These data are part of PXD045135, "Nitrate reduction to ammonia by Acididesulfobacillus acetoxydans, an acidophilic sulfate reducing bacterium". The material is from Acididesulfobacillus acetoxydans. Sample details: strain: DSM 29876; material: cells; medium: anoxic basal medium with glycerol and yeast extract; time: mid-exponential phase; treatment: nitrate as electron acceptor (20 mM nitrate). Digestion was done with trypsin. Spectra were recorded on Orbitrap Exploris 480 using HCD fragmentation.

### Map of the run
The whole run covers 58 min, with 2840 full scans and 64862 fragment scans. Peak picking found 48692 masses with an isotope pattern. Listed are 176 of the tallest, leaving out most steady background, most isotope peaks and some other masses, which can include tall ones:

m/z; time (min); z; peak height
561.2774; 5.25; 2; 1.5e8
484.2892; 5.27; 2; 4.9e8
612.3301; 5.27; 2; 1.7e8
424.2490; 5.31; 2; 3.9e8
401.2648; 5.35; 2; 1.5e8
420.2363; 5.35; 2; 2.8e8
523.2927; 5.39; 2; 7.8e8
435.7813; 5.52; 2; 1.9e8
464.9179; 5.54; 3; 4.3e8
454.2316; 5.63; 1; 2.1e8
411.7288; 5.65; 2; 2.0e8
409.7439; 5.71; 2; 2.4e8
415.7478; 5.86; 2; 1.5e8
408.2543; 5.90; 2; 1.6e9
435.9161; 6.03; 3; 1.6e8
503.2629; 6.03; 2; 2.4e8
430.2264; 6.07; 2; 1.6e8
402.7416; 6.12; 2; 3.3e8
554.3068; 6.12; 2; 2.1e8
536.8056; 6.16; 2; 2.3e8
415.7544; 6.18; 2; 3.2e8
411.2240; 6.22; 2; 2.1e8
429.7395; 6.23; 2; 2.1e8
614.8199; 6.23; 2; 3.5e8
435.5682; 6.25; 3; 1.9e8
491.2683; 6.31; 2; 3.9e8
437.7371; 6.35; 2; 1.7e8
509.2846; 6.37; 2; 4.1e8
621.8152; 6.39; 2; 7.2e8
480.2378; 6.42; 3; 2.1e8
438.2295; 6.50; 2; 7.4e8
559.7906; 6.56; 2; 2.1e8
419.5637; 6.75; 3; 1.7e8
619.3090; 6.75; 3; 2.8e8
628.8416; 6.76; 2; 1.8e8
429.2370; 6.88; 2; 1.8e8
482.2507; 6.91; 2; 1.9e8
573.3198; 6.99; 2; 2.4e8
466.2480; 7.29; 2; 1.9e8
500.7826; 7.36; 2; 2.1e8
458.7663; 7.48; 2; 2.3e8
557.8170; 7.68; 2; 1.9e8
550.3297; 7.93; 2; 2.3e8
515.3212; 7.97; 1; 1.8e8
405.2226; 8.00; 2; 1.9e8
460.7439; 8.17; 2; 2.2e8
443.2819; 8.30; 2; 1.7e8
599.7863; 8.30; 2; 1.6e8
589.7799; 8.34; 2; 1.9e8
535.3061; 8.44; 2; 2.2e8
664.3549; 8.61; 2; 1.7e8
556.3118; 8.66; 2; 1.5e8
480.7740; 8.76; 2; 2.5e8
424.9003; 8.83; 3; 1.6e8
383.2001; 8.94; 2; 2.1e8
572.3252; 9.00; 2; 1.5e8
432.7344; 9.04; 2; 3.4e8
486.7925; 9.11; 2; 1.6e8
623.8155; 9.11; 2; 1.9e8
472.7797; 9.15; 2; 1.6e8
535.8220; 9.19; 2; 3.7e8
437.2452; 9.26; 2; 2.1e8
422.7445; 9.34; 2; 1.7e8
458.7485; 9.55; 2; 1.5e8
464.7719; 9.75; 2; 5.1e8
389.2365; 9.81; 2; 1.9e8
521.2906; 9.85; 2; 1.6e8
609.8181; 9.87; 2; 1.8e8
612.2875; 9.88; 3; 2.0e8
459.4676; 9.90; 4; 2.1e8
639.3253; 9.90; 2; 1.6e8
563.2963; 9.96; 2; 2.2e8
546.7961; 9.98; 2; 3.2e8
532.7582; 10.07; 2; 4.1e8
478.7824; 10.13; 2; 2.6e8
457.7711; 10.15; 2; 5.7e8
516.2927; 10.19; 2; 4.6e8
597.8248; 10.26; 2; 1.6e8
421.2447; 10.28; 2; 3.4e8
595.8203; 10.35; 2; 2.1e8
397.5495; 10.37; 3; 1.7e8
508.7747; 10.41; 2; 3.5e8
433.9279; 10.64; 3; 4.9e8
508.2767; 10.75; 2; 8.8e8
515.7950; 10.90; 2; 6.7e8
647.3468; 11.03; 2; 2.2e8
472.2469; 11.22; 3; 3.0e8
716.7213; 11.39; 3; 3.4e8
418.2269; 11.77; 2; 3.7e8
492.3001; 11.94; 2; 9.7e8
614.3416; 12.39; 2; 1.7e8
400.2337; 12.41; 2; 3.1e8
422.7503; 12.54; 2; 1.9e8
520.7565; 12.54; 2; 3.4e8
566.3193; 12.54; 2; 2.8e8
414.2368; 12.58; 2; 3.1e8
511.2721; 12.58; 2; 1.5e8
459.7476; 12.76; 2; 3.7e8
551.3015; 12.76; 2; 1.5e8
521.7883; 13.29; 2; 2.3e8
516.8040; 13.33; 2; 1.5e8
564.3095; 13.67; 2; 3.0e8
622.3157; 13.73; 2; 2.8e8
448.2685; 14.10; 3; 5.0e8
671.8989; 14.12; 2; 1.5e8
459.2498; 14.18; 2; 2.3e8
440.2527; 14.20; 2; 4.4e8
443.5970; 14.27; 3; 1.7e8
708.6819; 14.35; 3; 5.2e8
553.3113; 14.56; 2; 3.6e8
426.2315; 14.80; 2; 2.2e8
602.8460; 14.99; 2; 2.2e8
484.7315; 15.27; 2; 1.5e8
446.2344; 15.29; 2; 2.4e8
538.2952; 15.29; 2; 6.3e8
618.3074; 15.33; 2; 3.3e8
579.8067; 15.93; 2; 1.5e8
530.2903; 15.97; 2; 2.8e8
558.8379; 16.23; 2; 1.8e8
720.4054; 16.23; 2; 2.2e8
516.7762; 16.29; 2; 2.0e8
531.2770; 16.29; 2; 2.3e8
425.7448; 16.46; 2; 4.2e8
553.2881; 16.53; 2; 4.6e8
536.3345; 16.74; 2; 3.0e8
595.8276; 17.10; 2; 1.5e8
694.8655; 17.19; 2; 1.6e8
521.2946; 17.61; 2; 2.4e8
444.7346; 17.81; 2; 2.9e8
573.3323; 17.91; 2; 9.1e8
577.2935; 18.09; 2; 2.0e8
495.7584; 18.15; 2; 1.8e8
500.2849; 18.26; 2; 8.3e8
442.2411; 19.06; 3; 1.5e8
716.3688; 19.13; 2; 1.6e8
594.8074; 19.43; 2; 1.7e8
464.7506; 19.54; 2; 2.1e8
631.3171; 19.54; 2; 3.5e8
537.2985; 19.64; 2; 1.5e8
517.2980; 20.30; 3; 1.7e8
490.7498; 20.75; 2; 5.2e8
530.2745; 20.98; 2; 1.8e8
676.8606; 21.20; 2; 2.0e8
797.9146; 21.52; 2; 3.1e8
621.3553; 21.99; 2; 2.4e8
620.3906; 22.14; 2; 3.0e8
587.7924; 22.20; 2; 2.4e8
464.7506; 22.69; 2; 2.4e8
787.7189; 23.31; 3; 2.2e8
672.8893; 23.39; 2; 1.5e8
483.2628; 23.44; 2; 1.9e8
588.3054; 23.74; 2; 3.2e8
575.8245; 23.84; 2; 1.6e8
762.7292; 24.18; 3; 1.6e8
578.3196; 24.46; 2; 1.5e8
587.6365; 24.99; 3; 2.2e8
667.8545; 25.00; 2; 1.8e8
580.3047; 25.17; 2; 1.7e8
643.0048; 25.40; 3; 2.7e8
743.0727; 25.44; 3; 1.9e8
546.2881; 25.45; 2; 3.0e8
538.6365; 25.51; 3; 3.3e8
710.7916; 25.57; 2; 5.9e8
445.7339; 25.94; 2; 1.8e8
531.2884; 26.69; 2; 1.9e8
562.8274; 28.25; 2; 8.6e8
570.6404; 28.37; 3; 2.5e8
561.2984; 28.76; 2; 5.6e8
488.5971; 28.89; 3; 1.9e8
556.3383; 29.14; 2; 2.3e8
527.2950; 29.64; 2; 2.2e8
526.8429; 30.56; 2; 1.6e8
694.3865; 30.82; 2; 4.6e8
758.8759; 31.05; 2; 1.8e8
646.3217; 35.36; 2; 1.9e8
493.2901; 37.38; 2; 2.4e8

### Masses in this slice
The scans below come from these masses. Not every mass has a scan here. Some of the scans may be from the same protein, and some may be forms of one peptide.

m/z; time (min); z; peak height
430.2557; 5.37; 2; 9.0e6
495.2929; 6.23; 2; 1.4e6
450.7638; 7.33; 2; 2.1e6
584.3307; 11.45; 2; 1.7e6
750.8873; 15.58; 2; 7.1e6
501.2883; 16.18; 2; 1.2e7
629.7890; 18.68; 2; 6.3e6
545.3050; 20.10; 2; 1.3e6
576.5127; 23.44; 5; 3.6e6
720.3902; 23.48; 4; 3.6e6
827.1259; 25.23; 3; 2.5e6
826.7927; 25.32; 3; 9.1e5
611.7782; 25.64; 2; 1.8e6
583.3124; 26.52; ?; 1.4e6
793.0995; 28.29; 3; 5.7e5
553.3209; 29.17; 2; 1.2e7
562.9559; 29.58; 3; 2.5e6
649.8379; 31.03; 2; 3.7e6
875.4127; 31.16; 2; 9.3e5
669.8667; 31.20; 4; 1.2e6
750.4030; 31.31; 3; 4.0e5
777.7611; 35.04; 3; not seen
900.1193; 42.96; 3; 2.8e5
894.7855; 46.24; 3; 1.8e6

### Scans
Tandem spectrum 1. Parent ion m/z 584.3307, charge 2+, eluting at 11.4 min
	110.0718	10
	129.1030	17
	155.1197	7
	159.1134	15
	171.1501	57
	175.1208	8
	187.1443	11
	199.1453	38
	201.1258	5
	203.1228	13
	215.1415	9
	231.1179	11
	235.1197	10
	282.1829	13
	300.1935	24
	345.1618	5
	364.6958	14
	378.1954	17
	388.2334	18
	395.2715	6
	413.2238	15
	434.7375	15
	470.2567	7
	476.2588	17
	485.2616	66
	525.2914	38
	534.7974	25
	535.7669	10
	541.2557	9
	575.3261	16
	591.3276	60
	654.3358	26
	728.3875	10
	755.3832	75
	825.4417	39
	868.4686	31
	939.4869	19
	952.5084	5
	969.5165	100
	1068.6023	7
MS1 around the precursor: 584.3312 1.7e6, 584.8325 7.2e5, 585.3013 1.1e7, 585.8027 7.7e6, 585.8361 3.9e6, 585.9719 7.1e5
Peptide matches:
  VVTLTEHGVGR, 0.99
Labelled peaks:
ion	m/z
imm H	110.0718
a2	171.1501
y1	175.1208
internal TL-28	187.1443
b2	199.1453
internal VT	201.1258
internal TL	215.1415
b3-18	282.1829
b3	300.1935
y7(2+)	378.1954
y4	388.2334
b4-18	395.2715
y8(2+)	434.7375
y9-18(2+)	476.2588
y9(2+)	485.2616
y5	525.2914
y10(2+)	534.7974
prec-18(2+)	575.3261
y6	654.3358
y7	755.3832
y8	868.4686
y9	969.5165
Apparently also in the isolation window: VMNPHPFTAR, charge 2, m/z 585.30; its peaks: b2 231.1179, b3 345.1618, y5 591.3276, y6 728.3875, y7 825.4417, y8 939.4869

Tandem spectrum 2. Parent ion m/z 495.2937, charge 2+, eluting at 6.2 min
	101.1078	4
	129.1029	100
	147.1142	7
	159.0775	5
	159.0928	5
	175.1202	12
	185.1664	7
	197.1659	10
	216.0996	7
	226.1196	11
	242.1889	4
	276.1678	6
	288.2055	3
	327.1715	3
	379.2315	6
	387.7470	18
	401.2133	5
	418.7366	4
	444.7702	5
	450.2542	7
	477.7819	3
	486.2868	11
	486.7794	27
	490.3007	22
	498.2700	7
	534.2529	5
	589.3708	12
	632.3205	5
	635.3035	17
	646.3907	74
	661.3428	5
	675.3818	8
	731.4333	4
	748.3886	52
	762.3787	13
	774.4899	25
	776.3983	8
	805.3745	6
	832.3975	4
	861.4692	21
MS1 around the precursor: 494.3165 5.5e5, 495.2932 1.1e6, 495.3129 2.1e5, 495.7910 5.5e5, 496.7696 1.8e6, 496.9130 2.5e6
Peptide matches:
  TNKGVTLTR, 0.99
Labelled peaks:
ion	m/z
imm K	101.1078
y1	175.1202
b2	216.0996
y2	276.1678
b3-17	327.1715
y7-17(2+)	379.2315
y7(2+)	387.7470
b4	401.2133
y8(2+)	444.7702
prec-18(2+)	486.2868
prec-17(2+)	486.7794
y4	490.3007
y5	589.3708
y6	646.3907
y7	774.4899

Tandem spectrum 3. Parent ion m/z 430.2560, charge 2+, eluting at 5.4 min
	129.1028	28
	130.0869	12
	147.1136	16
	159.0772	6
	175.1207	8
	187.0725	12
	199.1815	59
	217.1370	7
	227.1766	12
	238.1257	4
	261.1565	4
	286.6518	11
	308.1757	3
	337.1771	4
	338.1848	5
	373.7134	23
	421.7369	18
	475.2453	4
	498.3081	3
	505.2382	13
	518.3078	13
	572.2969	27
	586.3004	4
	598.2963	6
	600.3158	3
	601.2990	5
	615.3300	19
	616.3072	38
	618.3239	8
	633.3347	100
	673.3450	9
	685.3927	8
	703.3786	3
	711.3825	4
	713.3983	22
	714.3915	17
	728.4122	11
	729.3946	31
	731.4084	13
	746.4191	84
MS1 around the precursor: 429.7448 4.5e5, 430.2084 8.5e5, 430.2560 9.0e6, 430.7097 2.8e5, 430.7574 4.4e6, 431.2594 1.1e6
Peptide matches:
  LLDRTNK, 0.99
Labelled peaks:
ion	m/z
y1-18	129.1028
y1-17	130.0869
y1	147.1136
a2	199.1815
b2	227.1766
y2	261.1565
y6(2+)	373.7134
b4	498.3081
y4	518.3078
y5-18	615.3300
y5-17	616.3072
y5	633.3347
b6	713.3983
y6-18	728.4122
y6-17	729.3946
y6	746.4191

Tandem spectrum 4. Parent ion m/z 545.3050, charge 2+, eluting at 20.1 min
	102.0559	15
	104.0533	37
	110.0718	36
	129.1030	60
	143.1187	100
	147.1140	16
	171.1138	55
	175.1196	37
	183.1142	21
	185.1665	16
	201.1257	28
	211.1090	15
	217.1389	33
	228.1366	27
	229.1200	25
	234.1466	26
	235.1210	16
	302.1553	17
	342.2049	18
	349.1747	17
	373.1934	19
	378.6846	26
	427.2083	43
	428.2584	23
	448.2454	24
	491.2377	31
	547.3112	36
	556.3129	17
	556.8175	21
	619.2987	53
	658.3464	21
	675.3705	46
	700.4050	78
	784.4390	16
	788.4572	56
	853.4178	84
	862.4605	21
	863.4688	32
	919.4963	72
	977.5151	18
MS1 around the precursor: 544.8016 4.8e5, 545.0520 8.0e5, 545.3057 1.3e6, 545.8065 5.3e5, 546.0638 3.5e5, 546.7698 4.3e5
Peptide matches:
  AVMLQVVDSK, 0.99
Labelled peaks:
ion	m/z
imm M	104.0533
y1-18	129.1030
a2	143.1187
y1	147.1140
b2	171.1138
y2	234.1466
b3	302.1553
y3	349.1747
internal MLQ	373.1934
y4	448.2454
y5	547.3112
y6-17	658.3464
y6	675.3705
y7	788.4572
y8	919.4963

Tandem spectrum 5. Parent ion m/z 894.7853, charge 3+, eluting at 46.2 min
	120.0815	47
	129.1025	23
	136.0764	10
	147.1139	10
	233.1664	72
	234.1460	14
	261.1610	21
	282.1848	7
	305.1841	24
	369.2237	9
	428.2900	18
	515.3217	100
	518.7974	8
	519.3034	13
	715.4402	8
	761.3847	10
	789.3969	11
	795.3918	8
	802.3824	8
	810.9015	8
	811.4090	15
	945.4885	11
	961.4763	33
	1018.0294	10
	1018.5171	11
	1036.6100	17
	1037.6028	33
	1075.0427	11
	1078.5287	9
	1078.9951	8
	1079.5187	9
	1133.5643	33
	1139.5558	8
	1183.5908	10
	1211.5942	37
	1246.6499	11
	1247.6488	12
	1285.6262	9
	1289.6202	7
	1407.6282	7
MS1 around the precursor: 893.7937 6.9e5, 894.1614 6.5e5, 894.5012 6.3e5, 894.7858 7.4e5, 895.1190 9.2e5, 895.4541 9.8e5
Peptide matches:
  LFGSENIMGIMDKLGMDDTVPIASK, 0.99
Labelled peaks:
ion	m/z
imm F	120.0815
y1-18	129.1025
y1	147.1139
a2	233.1664
y2	234.1460
b2	261.1610
internal PIA	282.1848
y3	305.1841
y5	515.3217
y7	715.4402
b7	761.3847
b15-17(2+)	795.3918
y15-17(2+)	802.3824
y15(2+)	810.9015
y15(2+) iso1	811.4090
y9	945.4885
y18(2+)	961.4763
y19(2+)	1018.0294
y20(2+)	1075.0427
y11	1133.5643
y21(2+)	1139.5558
y23(2+)	1211.5942
y12	1246.6499
y12 iso1	1247.6488

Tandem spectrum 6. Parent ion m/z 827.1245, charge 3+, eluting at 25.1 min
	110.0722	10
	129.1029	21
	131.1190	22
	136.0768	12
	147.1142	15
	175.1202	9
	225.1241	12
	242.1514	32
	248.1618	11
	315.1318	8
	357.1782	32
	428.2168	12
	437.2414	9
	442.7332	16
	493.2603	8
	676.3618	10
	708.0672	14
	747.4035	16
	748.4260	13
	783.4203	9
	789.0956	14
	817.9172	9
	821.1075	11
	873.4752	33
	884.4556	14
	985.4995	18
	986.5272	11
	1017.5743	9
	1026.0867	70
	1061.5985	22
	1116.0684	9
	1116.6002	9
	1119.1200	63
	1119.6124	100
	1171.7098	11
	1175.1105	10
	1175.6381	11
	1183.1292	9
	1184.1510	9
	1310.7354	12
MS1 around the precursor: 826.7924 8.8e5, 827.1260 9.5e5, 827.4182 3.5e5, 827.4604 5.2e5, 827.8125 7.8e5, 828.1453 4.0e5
Peptide matches:
  IQDAPVYRPLNILTHAQTAQTK via the M+1 peak, 0.90
Labelled peaks:
ion	m/z
imm H	110.0722
y1-18	129.1029
imm Y	136.0768
y1	147.1142
b2-17	225.1241
b2	242.1514
y2	248.1618
internal QDA	315.1318
b3	357.1782
b4	428.2168
y8(2+)	442.7332
y9(2+)	493.2603
y6	676.3618
y19(3+)	708.0672
y7	747.4035
y21(3+)	789.0956
prec-17(3+)	821.1075
y8	884.4556
y9	985.4995
y18-17(2+)	1017.5743
y18(2+)	1026.0867
y19(2+)	1061.5985
y20(2+)	1119.1200
y20(2+) iso1	1119.6124
y21(2+)	1183.1292

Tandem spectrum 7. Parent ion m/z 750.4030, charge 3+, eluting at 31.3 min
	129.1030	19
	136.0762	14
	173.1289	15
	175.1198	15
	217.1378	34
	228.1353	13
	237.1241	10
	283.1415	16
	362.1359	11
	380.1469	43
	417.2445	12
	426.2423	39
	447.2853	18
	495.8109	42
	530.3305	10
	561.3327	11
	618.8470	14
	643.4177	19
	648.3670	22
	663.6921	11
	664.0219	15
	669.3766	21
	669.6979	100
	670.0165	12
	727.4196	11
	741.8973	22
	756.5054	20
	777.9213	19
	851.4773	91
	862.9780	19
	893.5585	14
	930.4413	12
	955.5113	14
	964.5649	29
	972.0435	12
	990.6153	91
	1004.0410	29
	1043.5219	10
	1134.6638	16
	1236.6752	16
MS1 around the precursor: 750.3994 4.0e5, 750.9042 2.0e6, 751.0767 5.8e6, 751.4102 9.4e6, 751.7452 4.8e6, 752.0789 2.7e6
Peptide matches:
  VQVINSLEPSIHALSDEELR, 0.60
  anything else, 0.40
Labelled peaks:
ion	m/z
y1	175.1198
b2	228.1353
y3	417.2445

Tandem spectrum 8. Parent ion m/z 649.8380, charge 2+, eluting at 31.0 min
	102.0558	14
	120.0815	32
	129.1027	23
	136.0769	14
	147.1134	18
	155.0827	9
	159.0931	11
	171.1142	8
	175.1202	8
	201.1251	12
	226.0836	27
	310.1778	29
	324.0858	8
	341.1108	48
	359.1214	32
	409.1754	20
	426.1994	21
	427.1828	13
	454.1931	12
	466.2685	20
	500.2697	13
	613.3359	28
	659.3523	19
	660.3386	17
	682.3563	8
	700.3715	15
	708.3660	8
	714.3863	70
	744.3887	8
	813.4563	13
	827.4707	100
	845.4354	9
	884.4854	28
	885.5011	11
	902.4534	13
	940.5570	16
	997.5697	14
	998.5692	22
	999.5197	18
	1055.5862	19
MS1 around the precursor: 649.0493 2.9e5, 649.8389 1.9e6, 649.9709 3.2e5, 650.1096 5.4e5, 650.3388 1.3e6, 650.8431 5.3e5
Peptide matches:
  ENDILTFGVYK, 0.99
Labelled peaks:
ion	m/z
a1	102.0558
imm F	120.0815
y1-18	129.1027
imm Y	136.0769
y1	147.1134
b2-18	226.0836
y2	310.1778
b3-18	341.1108
b3	359.1214
b4-18	454.1931
y4	466.2685
y5	613.3359
y6	714.3863
y7	827.4707
y8	940.5570
y9	1055.5862

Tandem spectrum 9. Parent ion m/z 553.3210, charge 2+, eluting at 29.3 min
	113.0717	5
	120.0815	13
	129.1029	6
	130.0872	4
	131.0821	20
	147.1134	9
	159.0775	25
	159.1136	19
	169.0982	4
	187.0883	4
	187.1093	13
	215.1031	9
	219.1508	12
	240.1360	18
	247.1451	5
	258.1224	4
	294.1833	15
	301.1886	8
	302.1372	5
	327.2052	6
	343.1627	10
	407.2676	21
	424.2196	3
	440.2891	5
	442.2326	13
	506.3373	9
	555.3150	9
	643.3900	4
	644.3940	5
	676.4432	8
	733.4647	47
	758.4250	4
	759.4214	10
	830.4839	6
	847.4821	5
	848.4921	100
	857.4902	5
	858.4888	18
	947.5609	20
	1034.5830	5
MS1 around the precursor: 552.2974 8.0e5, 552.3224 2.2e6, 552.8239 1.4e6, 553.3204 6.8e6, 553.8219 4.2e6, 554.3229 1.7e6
Peptide matches:
  ASVDGGLVLFK, 0.99
Labelled peaks:
ion	m/z
imm F	120.0815
y1-18	129.1029
y1-17	130.0872
a2	131.0821
y1	147.1134
b2	159.0775
internal SV-28	159.1136
internal SV-18	169.0982
internal SV	187.1093
internal VD	215.1031
b3-18	240.1360
y2	294.1833
internal SVD	302.1372
internal GGLV	327.2052
internal DGGL	343.1627
y3	407.2676
y4	506.3373
y6	676.4432
y7	733.4647
y8-18	830.4839
y8	848.4921
y9	947.5609

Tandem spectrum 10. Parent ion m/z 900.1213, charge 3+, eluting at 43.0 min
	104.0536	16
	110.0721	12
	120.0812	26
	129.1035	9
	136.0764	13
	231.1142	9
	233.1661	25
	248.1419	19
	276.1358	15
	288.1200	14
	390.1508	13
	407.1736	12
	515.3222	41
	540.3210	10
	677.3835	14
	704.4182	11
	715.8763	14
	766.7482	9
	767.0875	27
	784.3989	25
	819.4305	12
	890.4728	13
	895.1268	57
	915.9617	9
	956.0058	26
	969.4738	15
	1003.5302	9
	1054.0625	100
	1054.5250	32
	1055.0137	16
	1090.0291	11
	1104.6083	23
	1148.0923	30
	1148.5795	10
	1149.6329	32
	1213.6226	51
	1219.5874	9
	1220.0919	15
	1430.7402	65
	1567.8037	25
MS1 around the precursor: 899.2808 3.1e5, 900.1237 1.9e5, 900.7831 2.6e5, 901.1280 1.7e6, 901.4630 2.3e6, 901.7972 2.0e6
Peptide matches:
  LFGSENIMGIMDKLGM(+15.99)DDTVPIASK, 0.35
  LFGSENIMGIM(+15.99)DKLGMDDTVPIASK, 0.10
  LFGSENIM(+15.99)GIMDKLGMDDTVPIASK, 0.10
  anything else, 0.45
Same sequence; the site is what is uncertain.
Labelled peaks, assuming the first:
ion	m/z
imm M	104.0536
imm F	120.0812
y1-18	129.1035
a2	233.1661
y5	515.3222
y18(2+)	969.4738
y23(2+)	1219.5874
y23(2+) iso1	1220.0919

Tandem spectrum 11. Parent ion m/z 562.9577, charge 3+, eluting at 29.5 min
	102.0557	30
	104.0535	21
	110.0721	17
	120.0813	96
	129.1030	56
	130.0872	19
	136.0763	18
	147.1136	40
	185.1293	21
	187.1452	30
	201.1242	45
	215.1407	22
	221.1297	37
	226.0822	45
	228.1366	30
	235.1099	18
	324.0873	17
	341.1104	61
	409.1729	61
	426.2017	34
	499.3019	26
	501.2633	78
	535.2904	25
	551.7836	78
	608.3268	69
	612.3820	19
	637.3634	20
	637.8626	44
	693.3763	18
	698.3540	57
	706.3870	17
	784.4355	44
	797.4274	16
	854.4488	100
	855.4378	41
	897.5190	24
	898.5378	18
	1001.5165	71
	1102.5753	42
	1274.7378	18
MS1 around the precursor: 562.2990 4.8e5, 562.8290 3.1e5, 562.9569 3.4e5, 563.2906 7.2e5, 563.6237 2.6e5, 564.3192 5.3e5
Compared with scan 8, this peptide measures about 388.19 Da heavier. The peaks in common include scan 8's y1. Moved by the same mass: that scan's y2 to 698.3540 (y5 here), y4 to 854.4488 (y7 here), y5 to 1001.5165 (y8 here), y6 to 1102.5753 (y9 here).
Peptide matches:
  ENDILTFGVYKMEK, 0.99
Labelled peaks:
ion	m/z
a1	102.0557
imm M	104.0535
imm F	120.0813
y1-18	129.1030
y1-17	130.0872
imm Y	136.0763
y1	147.1136
internal LT-28	187.1452
internal LT	215.1407
b2-18	226.0822
b3-18	341.1104
y8(2+)	501.2633
y4	535.2904
y9(2+)	551.7836
y10(2+)	608.3268
y5	698.3540
y6	797.4274
y7	854.4488
y8	1001.5165
y9	1102.5753

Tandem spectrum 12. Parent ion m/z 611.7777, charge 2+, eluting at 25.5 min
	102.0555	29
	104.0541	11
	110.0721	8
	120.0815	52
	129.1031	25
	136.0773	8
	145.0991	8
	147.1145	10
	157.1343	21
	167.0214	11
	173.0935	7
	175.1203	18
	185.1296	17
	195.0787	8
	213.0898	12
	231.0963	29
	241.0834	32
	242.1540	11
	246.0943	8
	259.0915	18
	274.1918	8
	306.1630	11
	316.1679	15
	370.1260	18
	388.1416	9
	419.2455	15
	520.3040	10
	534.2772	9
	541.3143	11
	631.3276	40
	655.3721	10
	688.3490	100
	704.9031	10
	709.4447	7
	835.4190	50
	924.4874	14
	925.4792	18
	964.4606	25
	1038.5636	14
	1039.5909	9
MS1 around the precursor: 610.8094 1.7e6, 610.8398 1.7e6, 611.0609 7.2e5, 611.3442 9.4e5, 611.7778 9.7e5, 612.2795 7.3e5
Peptide matches:
  EEEFGPDLMR, 0.99
Labelled peaks:
ion	m/z
a1	102.0555
imm M	104.0541
imm F	120.0815
y1	175.1203
internal PD	213.0898
a2	231.0963
b2-18	241.0834
b2	259.0915
y2	306.1630
y5(2+)	316.1679
b3-18	370.1260
b3	388.1416
y3	419.2455
y4	534.2772
y5	631.3276
y6	688.3490
y7	835.4190
y8	964.4606

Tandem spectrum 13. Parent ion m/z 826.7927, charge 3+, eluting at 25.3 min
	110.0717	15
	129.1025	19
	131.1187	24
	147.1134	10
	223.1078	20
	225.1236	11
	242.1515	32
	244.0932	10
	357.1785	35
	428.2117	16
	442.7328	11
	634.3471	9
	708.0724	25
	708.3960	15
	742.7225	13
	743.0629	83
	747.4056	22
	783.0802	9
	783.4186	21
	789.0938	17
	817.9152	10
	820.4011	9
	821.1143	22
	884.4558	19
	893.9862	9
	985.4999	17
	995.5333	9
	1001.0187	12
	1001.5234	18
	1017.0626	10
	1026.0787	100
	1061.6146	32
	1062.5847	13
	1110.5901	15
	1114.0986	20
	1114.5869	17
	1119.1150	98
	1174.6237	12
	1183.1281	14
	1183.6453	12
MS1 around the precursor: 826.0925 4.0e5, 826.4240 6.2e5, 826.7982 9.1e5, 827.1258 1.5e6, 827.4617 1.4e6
Peptide matches:
  IQDAPVYRPLNILTHAQTAQTK, 0.90
Labelled peaks:
ion	m/z
imm H	110.0717
y1-18	129.1025
y1	147.1134
b2-17	225.1236
b2	242.1515
internal QD	244.0932
b3	357.1785
b4	428.2117
y8(2+)	442.7328
b11(2+)	634.3471
y7	747.4056
y21(3+)	789.0938
prec-17(3+)	821.1143
y8	884.4558
y9	985.4999
y18-18(2+)	1017.0626
y18(2+)	1026.0787
y20-17(2+)	1110.5901
y20(2+)	1119.1150
y21-17(2+)	1174.6237
y21(2+)	1183.1281

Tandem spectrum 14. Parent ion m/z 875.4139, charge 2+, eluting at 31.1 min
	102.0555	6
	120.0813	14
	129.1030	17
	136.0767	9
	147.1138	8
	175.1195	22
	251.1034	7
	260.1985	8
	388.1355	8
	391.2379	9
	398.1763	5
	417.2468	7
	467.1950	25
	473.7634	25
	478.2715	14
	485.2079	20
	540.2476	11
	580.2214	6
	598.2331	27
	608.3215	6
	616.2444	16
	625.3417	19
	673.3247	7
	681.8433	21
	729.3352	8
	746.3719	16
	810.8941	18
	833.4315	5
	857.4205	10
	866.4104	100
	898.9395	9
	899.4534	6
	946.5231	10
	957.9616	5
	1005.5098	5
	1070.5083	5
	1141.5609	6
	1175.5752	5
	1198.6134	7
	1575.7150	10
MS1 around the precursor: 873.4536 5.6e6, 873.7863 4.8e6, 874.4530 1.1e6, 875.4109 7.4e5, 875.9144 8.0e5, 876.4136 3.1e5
Relative to scan 12, the neutral mass is about 527.27 Da heavier. The peaks in common include scan 12's b3 and y1. Shifted by that mass: scan 12's y2 to 833.4315 (y6 here), y3 to 946.5231 (y7 here).
Peptide matches:
  EEEFGPDLMREIER, 0.99
Labelled peaks:
ion	m/z
a1	102.0555
imm F	120.0813
y1	175.1195
b3	388.1355
y3	417.2468
y7(2+)	473.7634
y10(2+)	608.3215
y11-17(2+)	673.3247
y11(2+)	681.8433
y12(2+)	746.3719
y13(2+)	810.8941
y6	833.4315
prec-18(2+)	866.4104
y7	946.5231
y9-17	1141.5609
y10-17	1198.6134
b13	1575.7150

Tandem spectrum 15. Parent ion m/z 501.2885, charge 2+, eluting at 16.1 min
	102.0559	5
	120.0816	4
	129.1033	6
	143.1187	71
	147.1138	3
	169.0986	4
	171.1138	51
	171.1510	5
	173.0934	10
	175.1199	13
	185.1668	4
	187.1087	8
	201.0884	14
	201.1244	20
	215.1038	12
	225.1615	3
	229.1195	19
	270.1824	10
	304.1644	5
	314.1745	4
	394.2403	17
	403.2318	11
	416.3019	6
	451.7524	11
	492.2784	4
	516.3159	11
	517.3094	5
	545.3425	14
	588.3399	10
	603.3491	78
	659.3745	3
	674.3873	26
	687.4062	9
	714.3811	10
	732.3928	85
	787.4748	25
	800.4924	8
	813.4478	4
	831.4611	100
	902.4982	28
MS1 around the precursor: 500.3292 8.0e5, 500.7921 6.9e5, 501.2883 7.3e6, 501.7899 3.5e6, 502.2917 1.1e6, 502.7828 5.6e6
Peptide matches:
  AVVESIVER, 0.98
Labelled peaks:
ion	m/z
imm E	102.0559
a2	143.1187
b2	171.1138
y1	175.1199
internal SI	201.1244
internal VE	229.1195
b3	270.1824
y2	304.1644
y3	403.2318
prec-18(2+)	492.2784
y4	516.3159
y5	603.3491
y6-18	714.3811
y6	732.3928
y7-18	813.4478
y7	831.4611
Apparently also in the isolation window: AELVAAVAEK, charge 2, m/z 500.79; its peaks: y1 147.1138, b2 201.0884, b3 314.1745, y6 588.3399, y7 687.4062, y8 800.4924

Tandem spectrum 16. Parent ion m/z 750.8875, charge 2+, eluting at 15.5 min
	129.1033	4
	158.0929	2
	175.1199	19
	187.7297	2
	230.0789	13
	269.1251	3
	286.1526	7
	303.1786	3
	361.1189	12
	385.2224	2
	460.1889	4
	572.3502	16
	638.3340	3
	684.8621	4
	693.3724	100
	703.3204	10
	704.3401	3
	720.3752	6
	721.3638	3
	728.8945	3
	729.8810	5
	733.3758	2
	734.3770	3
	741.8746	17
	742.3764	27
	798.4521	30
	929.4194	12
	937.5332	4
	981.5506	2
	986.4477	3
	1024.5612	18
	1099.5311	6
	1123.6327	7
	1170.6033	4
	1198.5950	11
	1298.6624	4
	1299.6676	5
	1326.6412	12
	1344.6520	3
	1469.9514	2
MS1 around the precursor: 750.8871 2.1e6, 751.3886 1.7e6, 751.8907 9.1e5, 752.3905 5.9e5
Peptide matches:
  DNMVSRPEGLVQR, 0.99
Labelled peaks:
ion	m/z
y1-17	158.0929
y1	175.1199
b2	230.0789
y2-17	286.1526
y2	303.1786
b3	361.1189
y3-17	385.2224
b4	460.1889
y5	572.3502
y12-17(2+)	684.8621
y12(2+)	693.3724
b6	703.3204
prec-18(2+)	741.8746
prec-17(2+)	742.3764
y7	798.4521
b8	929.4194
y8-17	937.5332
b9	986.4477
y9-17	1024.5612
b10	1099.5311
y10-17	1123.6327
a11	1170.6033
b11	1198.5950
a12	1298.6624
a12 iso1	1299.6676
b12	1326.6412

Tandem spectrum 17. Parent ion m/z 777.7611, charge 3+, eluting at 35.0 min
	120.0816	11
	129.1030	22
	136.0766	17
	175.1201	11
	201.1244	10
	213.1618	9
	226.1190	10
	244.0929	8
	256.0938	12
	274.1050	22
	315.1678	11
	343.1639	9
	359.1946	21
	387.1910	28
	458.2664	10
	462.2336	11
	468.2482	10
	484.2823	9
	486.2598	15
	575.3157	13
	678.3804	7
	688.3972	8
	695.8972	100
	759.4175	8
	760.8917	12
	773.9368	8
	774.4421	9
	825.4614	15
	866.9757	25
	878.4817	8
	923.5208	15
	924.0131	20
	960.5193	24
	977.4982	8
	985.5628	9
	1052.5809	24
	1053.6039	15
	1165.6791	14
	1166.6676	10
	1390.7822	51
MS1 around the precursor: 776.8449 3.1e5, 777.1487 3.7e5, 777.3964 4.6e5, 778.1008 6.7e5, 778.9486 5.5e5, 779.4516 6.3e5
Peptide matches:
  GTDIVLGEGVPQLGGLHIIGTER, 0.99
Labelled peaks:
ion	m/z
y1	175.1201
internal IV	213.1618
internal PQ	226.1190
internal GEG	244.0929
b3-18	256.0938
b3	274.1050
internal GEGV	343.1639
a4	359.1946
b4	387.1910
a5	458.2664
y4	462.2336
b5-18	468.2482
b5	486.2598
y5	575.3157
y6	688.3972
y13(2+)	695.8972
y15(2+)	773.9368
y15(2+) iso1	774.4421
y7	825.4614
y17(2+)	866.9757
y18(2+)	923.5208
y10	1052.5809
y11	1165.6791
y13	1390.7822

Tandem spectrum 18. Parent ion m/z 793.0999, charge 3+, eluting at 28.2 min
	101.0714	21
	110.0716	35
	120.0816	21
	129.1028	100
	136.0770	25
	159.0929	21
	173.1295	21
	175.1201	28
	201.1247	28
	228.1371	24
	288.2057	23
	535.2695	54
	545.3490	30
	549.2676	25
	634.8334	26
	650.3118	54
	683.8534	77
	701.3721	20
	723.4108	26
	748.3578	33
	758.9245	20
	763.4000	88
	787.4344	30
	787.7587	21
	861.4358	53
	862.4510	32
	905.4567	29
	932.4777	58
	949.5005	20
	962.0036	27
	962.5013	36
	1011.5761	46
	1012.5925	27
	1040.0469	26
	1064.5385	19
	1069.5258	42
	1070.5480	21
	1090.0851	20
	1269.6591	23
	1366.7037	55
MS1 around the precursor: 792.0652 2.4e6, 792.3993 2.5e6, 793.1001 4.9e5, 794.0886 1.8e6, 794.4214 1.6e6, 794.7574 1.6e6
Peptide matches:
  KVQVINSLEPSIHALSDEELR, 0.99
Labelled peaks:
ion	m/z
imm Q	101.0714
imm H	110.0716
internal SL-28	173.1295
y1	175.1201
internal SL	201.1247
internal VQ	228.1371
y2	288.2057
y9(2+)	535.2695
y12(2+)	683.8534
b13(2+)	723.4108
y6	748.3578
b14(2+)	758.9245
prec-17(3+)	787.4344
y7	861.4358
y16(2+)	905.4567
y8	932.4777
y17(2+)	962.0036
y17(2+) iso1	962.5013
b9	1011.5761
y9	1069.5258
y11	1269.6591
y12	1366.7037
Apparently also in the isolation window: GLKVFPTLTGGSGTDSVLTSDTAR, charge 3, m/z 794.09; its peaks: b5 545.3490, y5 549.2676, y6 650.3118, y7 763.4000, y9 949.5005

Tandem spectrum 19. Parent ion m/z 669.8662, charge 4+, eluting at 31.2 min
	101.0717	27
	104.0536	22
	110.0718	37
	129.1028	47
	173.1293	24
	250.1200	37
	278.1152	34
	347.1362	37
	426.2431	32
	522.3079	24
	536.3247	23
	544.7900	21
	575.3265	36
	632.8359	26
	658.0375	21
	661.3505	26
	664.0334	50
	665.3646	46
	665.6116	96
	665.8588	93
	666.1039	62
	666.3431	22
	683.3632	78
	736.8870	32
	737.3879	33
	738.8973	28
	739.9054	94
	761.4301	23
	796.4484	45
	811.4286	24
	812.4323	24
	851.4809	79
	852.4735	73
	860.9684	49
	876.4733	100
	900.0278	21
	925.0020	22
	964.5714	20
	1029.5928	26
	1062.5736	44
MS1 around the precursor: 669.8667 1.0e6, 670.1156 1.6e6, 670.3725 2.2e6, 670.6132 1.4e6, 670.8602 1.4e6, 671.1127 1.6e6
Peptide matches:
  QLTKEEVQELLTDKAVELYDRR, 0.90
Labelled peaks:
ion	m/z
a1	101.0717
y9(2+)	575.3265
y10(2+)	632.8359
prec-18(4+)	665.3646
prec-17(4+)	665.6116
prec-17(4+) iso1	665.8588
prec-17(4+) iso2	666.1039
y11(2+)	683.3632
y12(2+)	739.9054
y13(2+)	796.4484
b7-17	811.4286
y20(3+)	812.4323
y14(2+)	860.9684
y15(2+)	925.0020

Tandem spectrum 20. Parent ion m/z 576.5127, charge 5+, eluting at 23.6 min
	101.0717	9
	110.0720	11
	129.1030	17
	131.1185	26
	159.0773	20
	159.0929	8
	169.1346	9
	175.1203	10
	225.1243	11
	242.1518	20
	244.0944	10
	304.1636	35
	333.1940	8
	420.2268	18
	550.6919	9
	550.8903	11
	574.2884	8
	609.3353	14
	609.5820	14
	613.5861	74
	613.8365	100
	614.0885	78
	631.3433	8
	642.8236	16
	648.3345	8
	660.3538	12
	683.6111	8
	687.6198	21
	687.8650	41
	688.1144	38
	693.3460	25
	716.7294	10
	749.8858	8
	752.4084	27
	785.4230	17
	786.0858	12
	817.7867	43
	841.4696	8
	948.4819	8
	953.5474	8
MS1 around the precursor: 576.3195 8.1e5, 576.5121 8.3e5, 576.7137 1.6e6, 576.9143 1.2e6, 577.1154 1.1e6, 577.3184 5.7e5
Peptide matches:
  IQDAPVYRPLNILTHAQTAQTKDER, 0.99
Labelled peaks:
ion	m/z
imm Q	101.0717
imm H	110.0720
y1	175.1203
b2-17	225.1243
b2	242.1518
y2	304.1636
y10(2+)	574.2884
y11(2+)	642.8236
y5	648.3345
y12(2+)	693.3460
y13(2+)	749.8858
y19(3+)	752.4084
y20(3+)	785.4230
y21(3+)	817.7867
y22(3+)	841.4696
y8	948.4819

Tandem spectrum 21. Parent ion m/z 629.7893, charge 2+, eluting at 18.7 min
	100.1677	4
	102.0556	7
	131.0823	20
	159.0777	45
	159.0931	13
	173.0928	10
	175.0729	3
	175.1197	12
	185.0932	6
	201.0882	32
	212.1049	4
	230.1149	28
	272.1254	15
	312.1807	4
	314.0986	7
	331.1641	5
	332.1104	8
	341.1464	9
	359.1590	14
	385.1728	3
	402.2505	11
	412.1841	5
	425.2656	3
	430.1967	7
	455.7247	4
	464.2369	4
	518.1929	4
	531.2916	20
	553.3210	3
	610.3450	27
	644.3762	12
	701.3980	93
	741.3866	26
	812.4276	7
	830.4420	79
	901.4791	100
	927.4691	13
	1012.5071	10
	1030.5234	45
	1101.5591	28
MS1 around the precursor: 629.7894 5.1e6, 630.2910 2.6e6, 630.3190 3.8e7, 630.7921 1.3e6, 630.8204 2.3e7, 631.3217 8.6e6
Peptide matches:
  DSEWMGQIHR, 0.99
Labelled peaks:
ion	m/z
imm E	102.0556
imm W	159.0931
a2	175.0729
y1	175.1197
y2	312.1807
b3-18	314.0986
b3	332.1104
y3	425.2656
y7-17(2+)	455.7247
y7(2+)	464.2369
b4	518.1929
y4	553.3210
y5	610.3450
y6	741.3866
y7	927.4691
Apparently also in the isolation window: SAAEAEGLENLR, charge 2, m/z 630.32; its peaks: b2 159.0777, b3 230.1149, b4 359.1590, y3 402.2505, b5 430.1967, y4 531.2916, y5 644.3762, y6 701.3980, y7 830.4420, y8 901.4791, y9 1030.5234, y10 1101.5591

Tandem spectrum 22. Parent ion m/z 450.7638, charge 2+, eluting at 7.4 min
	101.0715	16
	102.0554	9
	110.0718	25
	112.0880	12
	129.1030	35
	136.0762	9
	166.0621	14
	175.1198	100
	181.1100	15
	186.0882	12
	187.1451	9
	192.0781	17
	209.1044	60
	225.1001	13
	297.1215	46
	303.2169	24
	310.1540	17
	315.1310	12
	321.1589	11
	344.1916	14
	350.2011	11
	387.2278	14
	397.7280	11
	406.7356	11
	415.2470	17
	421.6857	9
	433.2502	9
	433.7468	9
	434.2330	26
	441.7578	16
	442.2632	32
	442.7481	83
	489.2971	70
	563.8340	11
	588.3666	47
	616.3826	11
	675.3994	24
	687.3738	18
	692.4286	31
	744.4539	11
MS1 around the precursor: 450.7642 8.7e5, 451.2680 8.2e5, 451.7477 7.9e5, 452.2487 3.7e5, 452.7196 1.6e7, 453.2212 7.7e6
Peptide matches:
  AHTLFRR, 0.95
Labelled peaks:
ion	m/z
imm H	110.0718
imm R-17	112.0880
y1	175.1198
a2	181.1100
b2	209.1044
b3	310.1540
y6-17(2+)	406.7356
y6(2+)	415.2470
prec-18(2+)	441.7578
y5-17	675.3994
y5	692.4286

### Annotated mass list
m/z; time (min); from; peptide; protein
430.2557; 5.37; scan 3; LLDRTNK; HTH-type transcriptional regulator CysL (A0A8S0X3E7)
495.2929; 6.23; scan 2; TNKGVTLTR; HTH-type transcriptional regulator CysL (A0A8S0X3E7)
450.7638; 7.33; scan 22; AHTLFRR; secA
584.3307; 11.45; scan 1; VVTLTEHGVGR; secA
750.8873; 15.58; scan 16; DNMVSRPEGLVQR; secA
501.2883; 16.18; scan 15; AVVESIVER; secA
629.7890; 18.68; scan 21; DSEWMGQIHR; secA
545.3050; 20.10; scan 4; AVMLQVVDSK; secA
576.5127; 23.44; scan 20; IQDAPVYRPLNILTHAQTAQTKDER; HTH-type transcriptional regulator CysL (A0A8S0X3E7)
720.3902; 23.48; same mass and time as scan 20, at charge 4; IQDAPVYRPLNILTHAQTAQTKDER; HTH-type transcriptional regulator CysL (A0A8S0X3E7)
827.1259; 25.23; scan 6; IQDAPVYRPLNILTHAQTAQTK via the M+1 peak; HTH-type transcriptional regulator CysL (A0A8S0X3E7)
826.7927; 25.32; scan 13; IQDAPVYRPLNILTHAQTAQTK; HTH-type transcriptional regulator CysL (A0A8S0X3E7)
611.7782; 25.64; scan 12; EEEFGPDLMR; secA
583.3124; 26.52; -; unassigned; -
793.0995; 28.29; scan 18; KVQVINSLEPSIHALSDEELR; secA
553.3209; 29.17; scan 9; ASVDGGLVLFK; Pyridoxal 5'-phosphate synthase (A0A8S0WQF2)
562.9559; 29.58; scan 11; ENDILTFGVYKMEK; Pyridoxal 5'-phosphate synthase (A0A8S0WQF2)
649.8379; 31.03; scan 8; ENDILTFGVYK; Pyridoxal 5'-phosphate synthase (A0A8S0WQF2)
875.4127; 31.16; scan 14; EEEFGPDLMREIER; secA
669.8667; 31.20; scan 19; QLTKEEVQELLTDKAVELYDRR; secA
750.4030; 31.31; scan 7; VQVINSLEPSIHALSDEELR (uncertain); secA, if the peptide is right
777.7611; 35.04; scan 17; GTDIVLGEGVPQLGGLHIIGTER; secA
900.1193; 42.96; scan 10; LFGSENIMGIMDKLGM(+15.99)DDTVPIASK (only a guess); secA, if the peptide is right
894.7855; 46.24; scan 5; LFGSENIMGIMDKLGMDDTVPIASK; secA

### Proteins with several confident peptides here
- Scans 1, 4, 5, 12, 14, 15, 16, 17, 18, 19, 21 and 22: 12 peptides of Protein translocase subunit SecA (secA, A0ABM9R9V2). These scans cover residues 24-44, 139-148, 189-201, 260-270, 298-304, 419-427, 492-514, 550-574 and 680-725 of its 836 residues. Scans 7 and 10 may belong here too.
- Scans 2, 3, 6, 13 and 20: 4 peptides of HTH-type transcriptional regulator CysL (DEACI_0679, A0A8S0X3E7). These scans cover residues 47-59 and 263-287 of its 318 residues.
- Scans 8, 9 and 11: 3 peptides of Pyridoxal 5'-phosphate synthase (DEACI_1731, A0A8S0WQF2). These scans cover residues 41-54 and 85-95 of its 103 residues.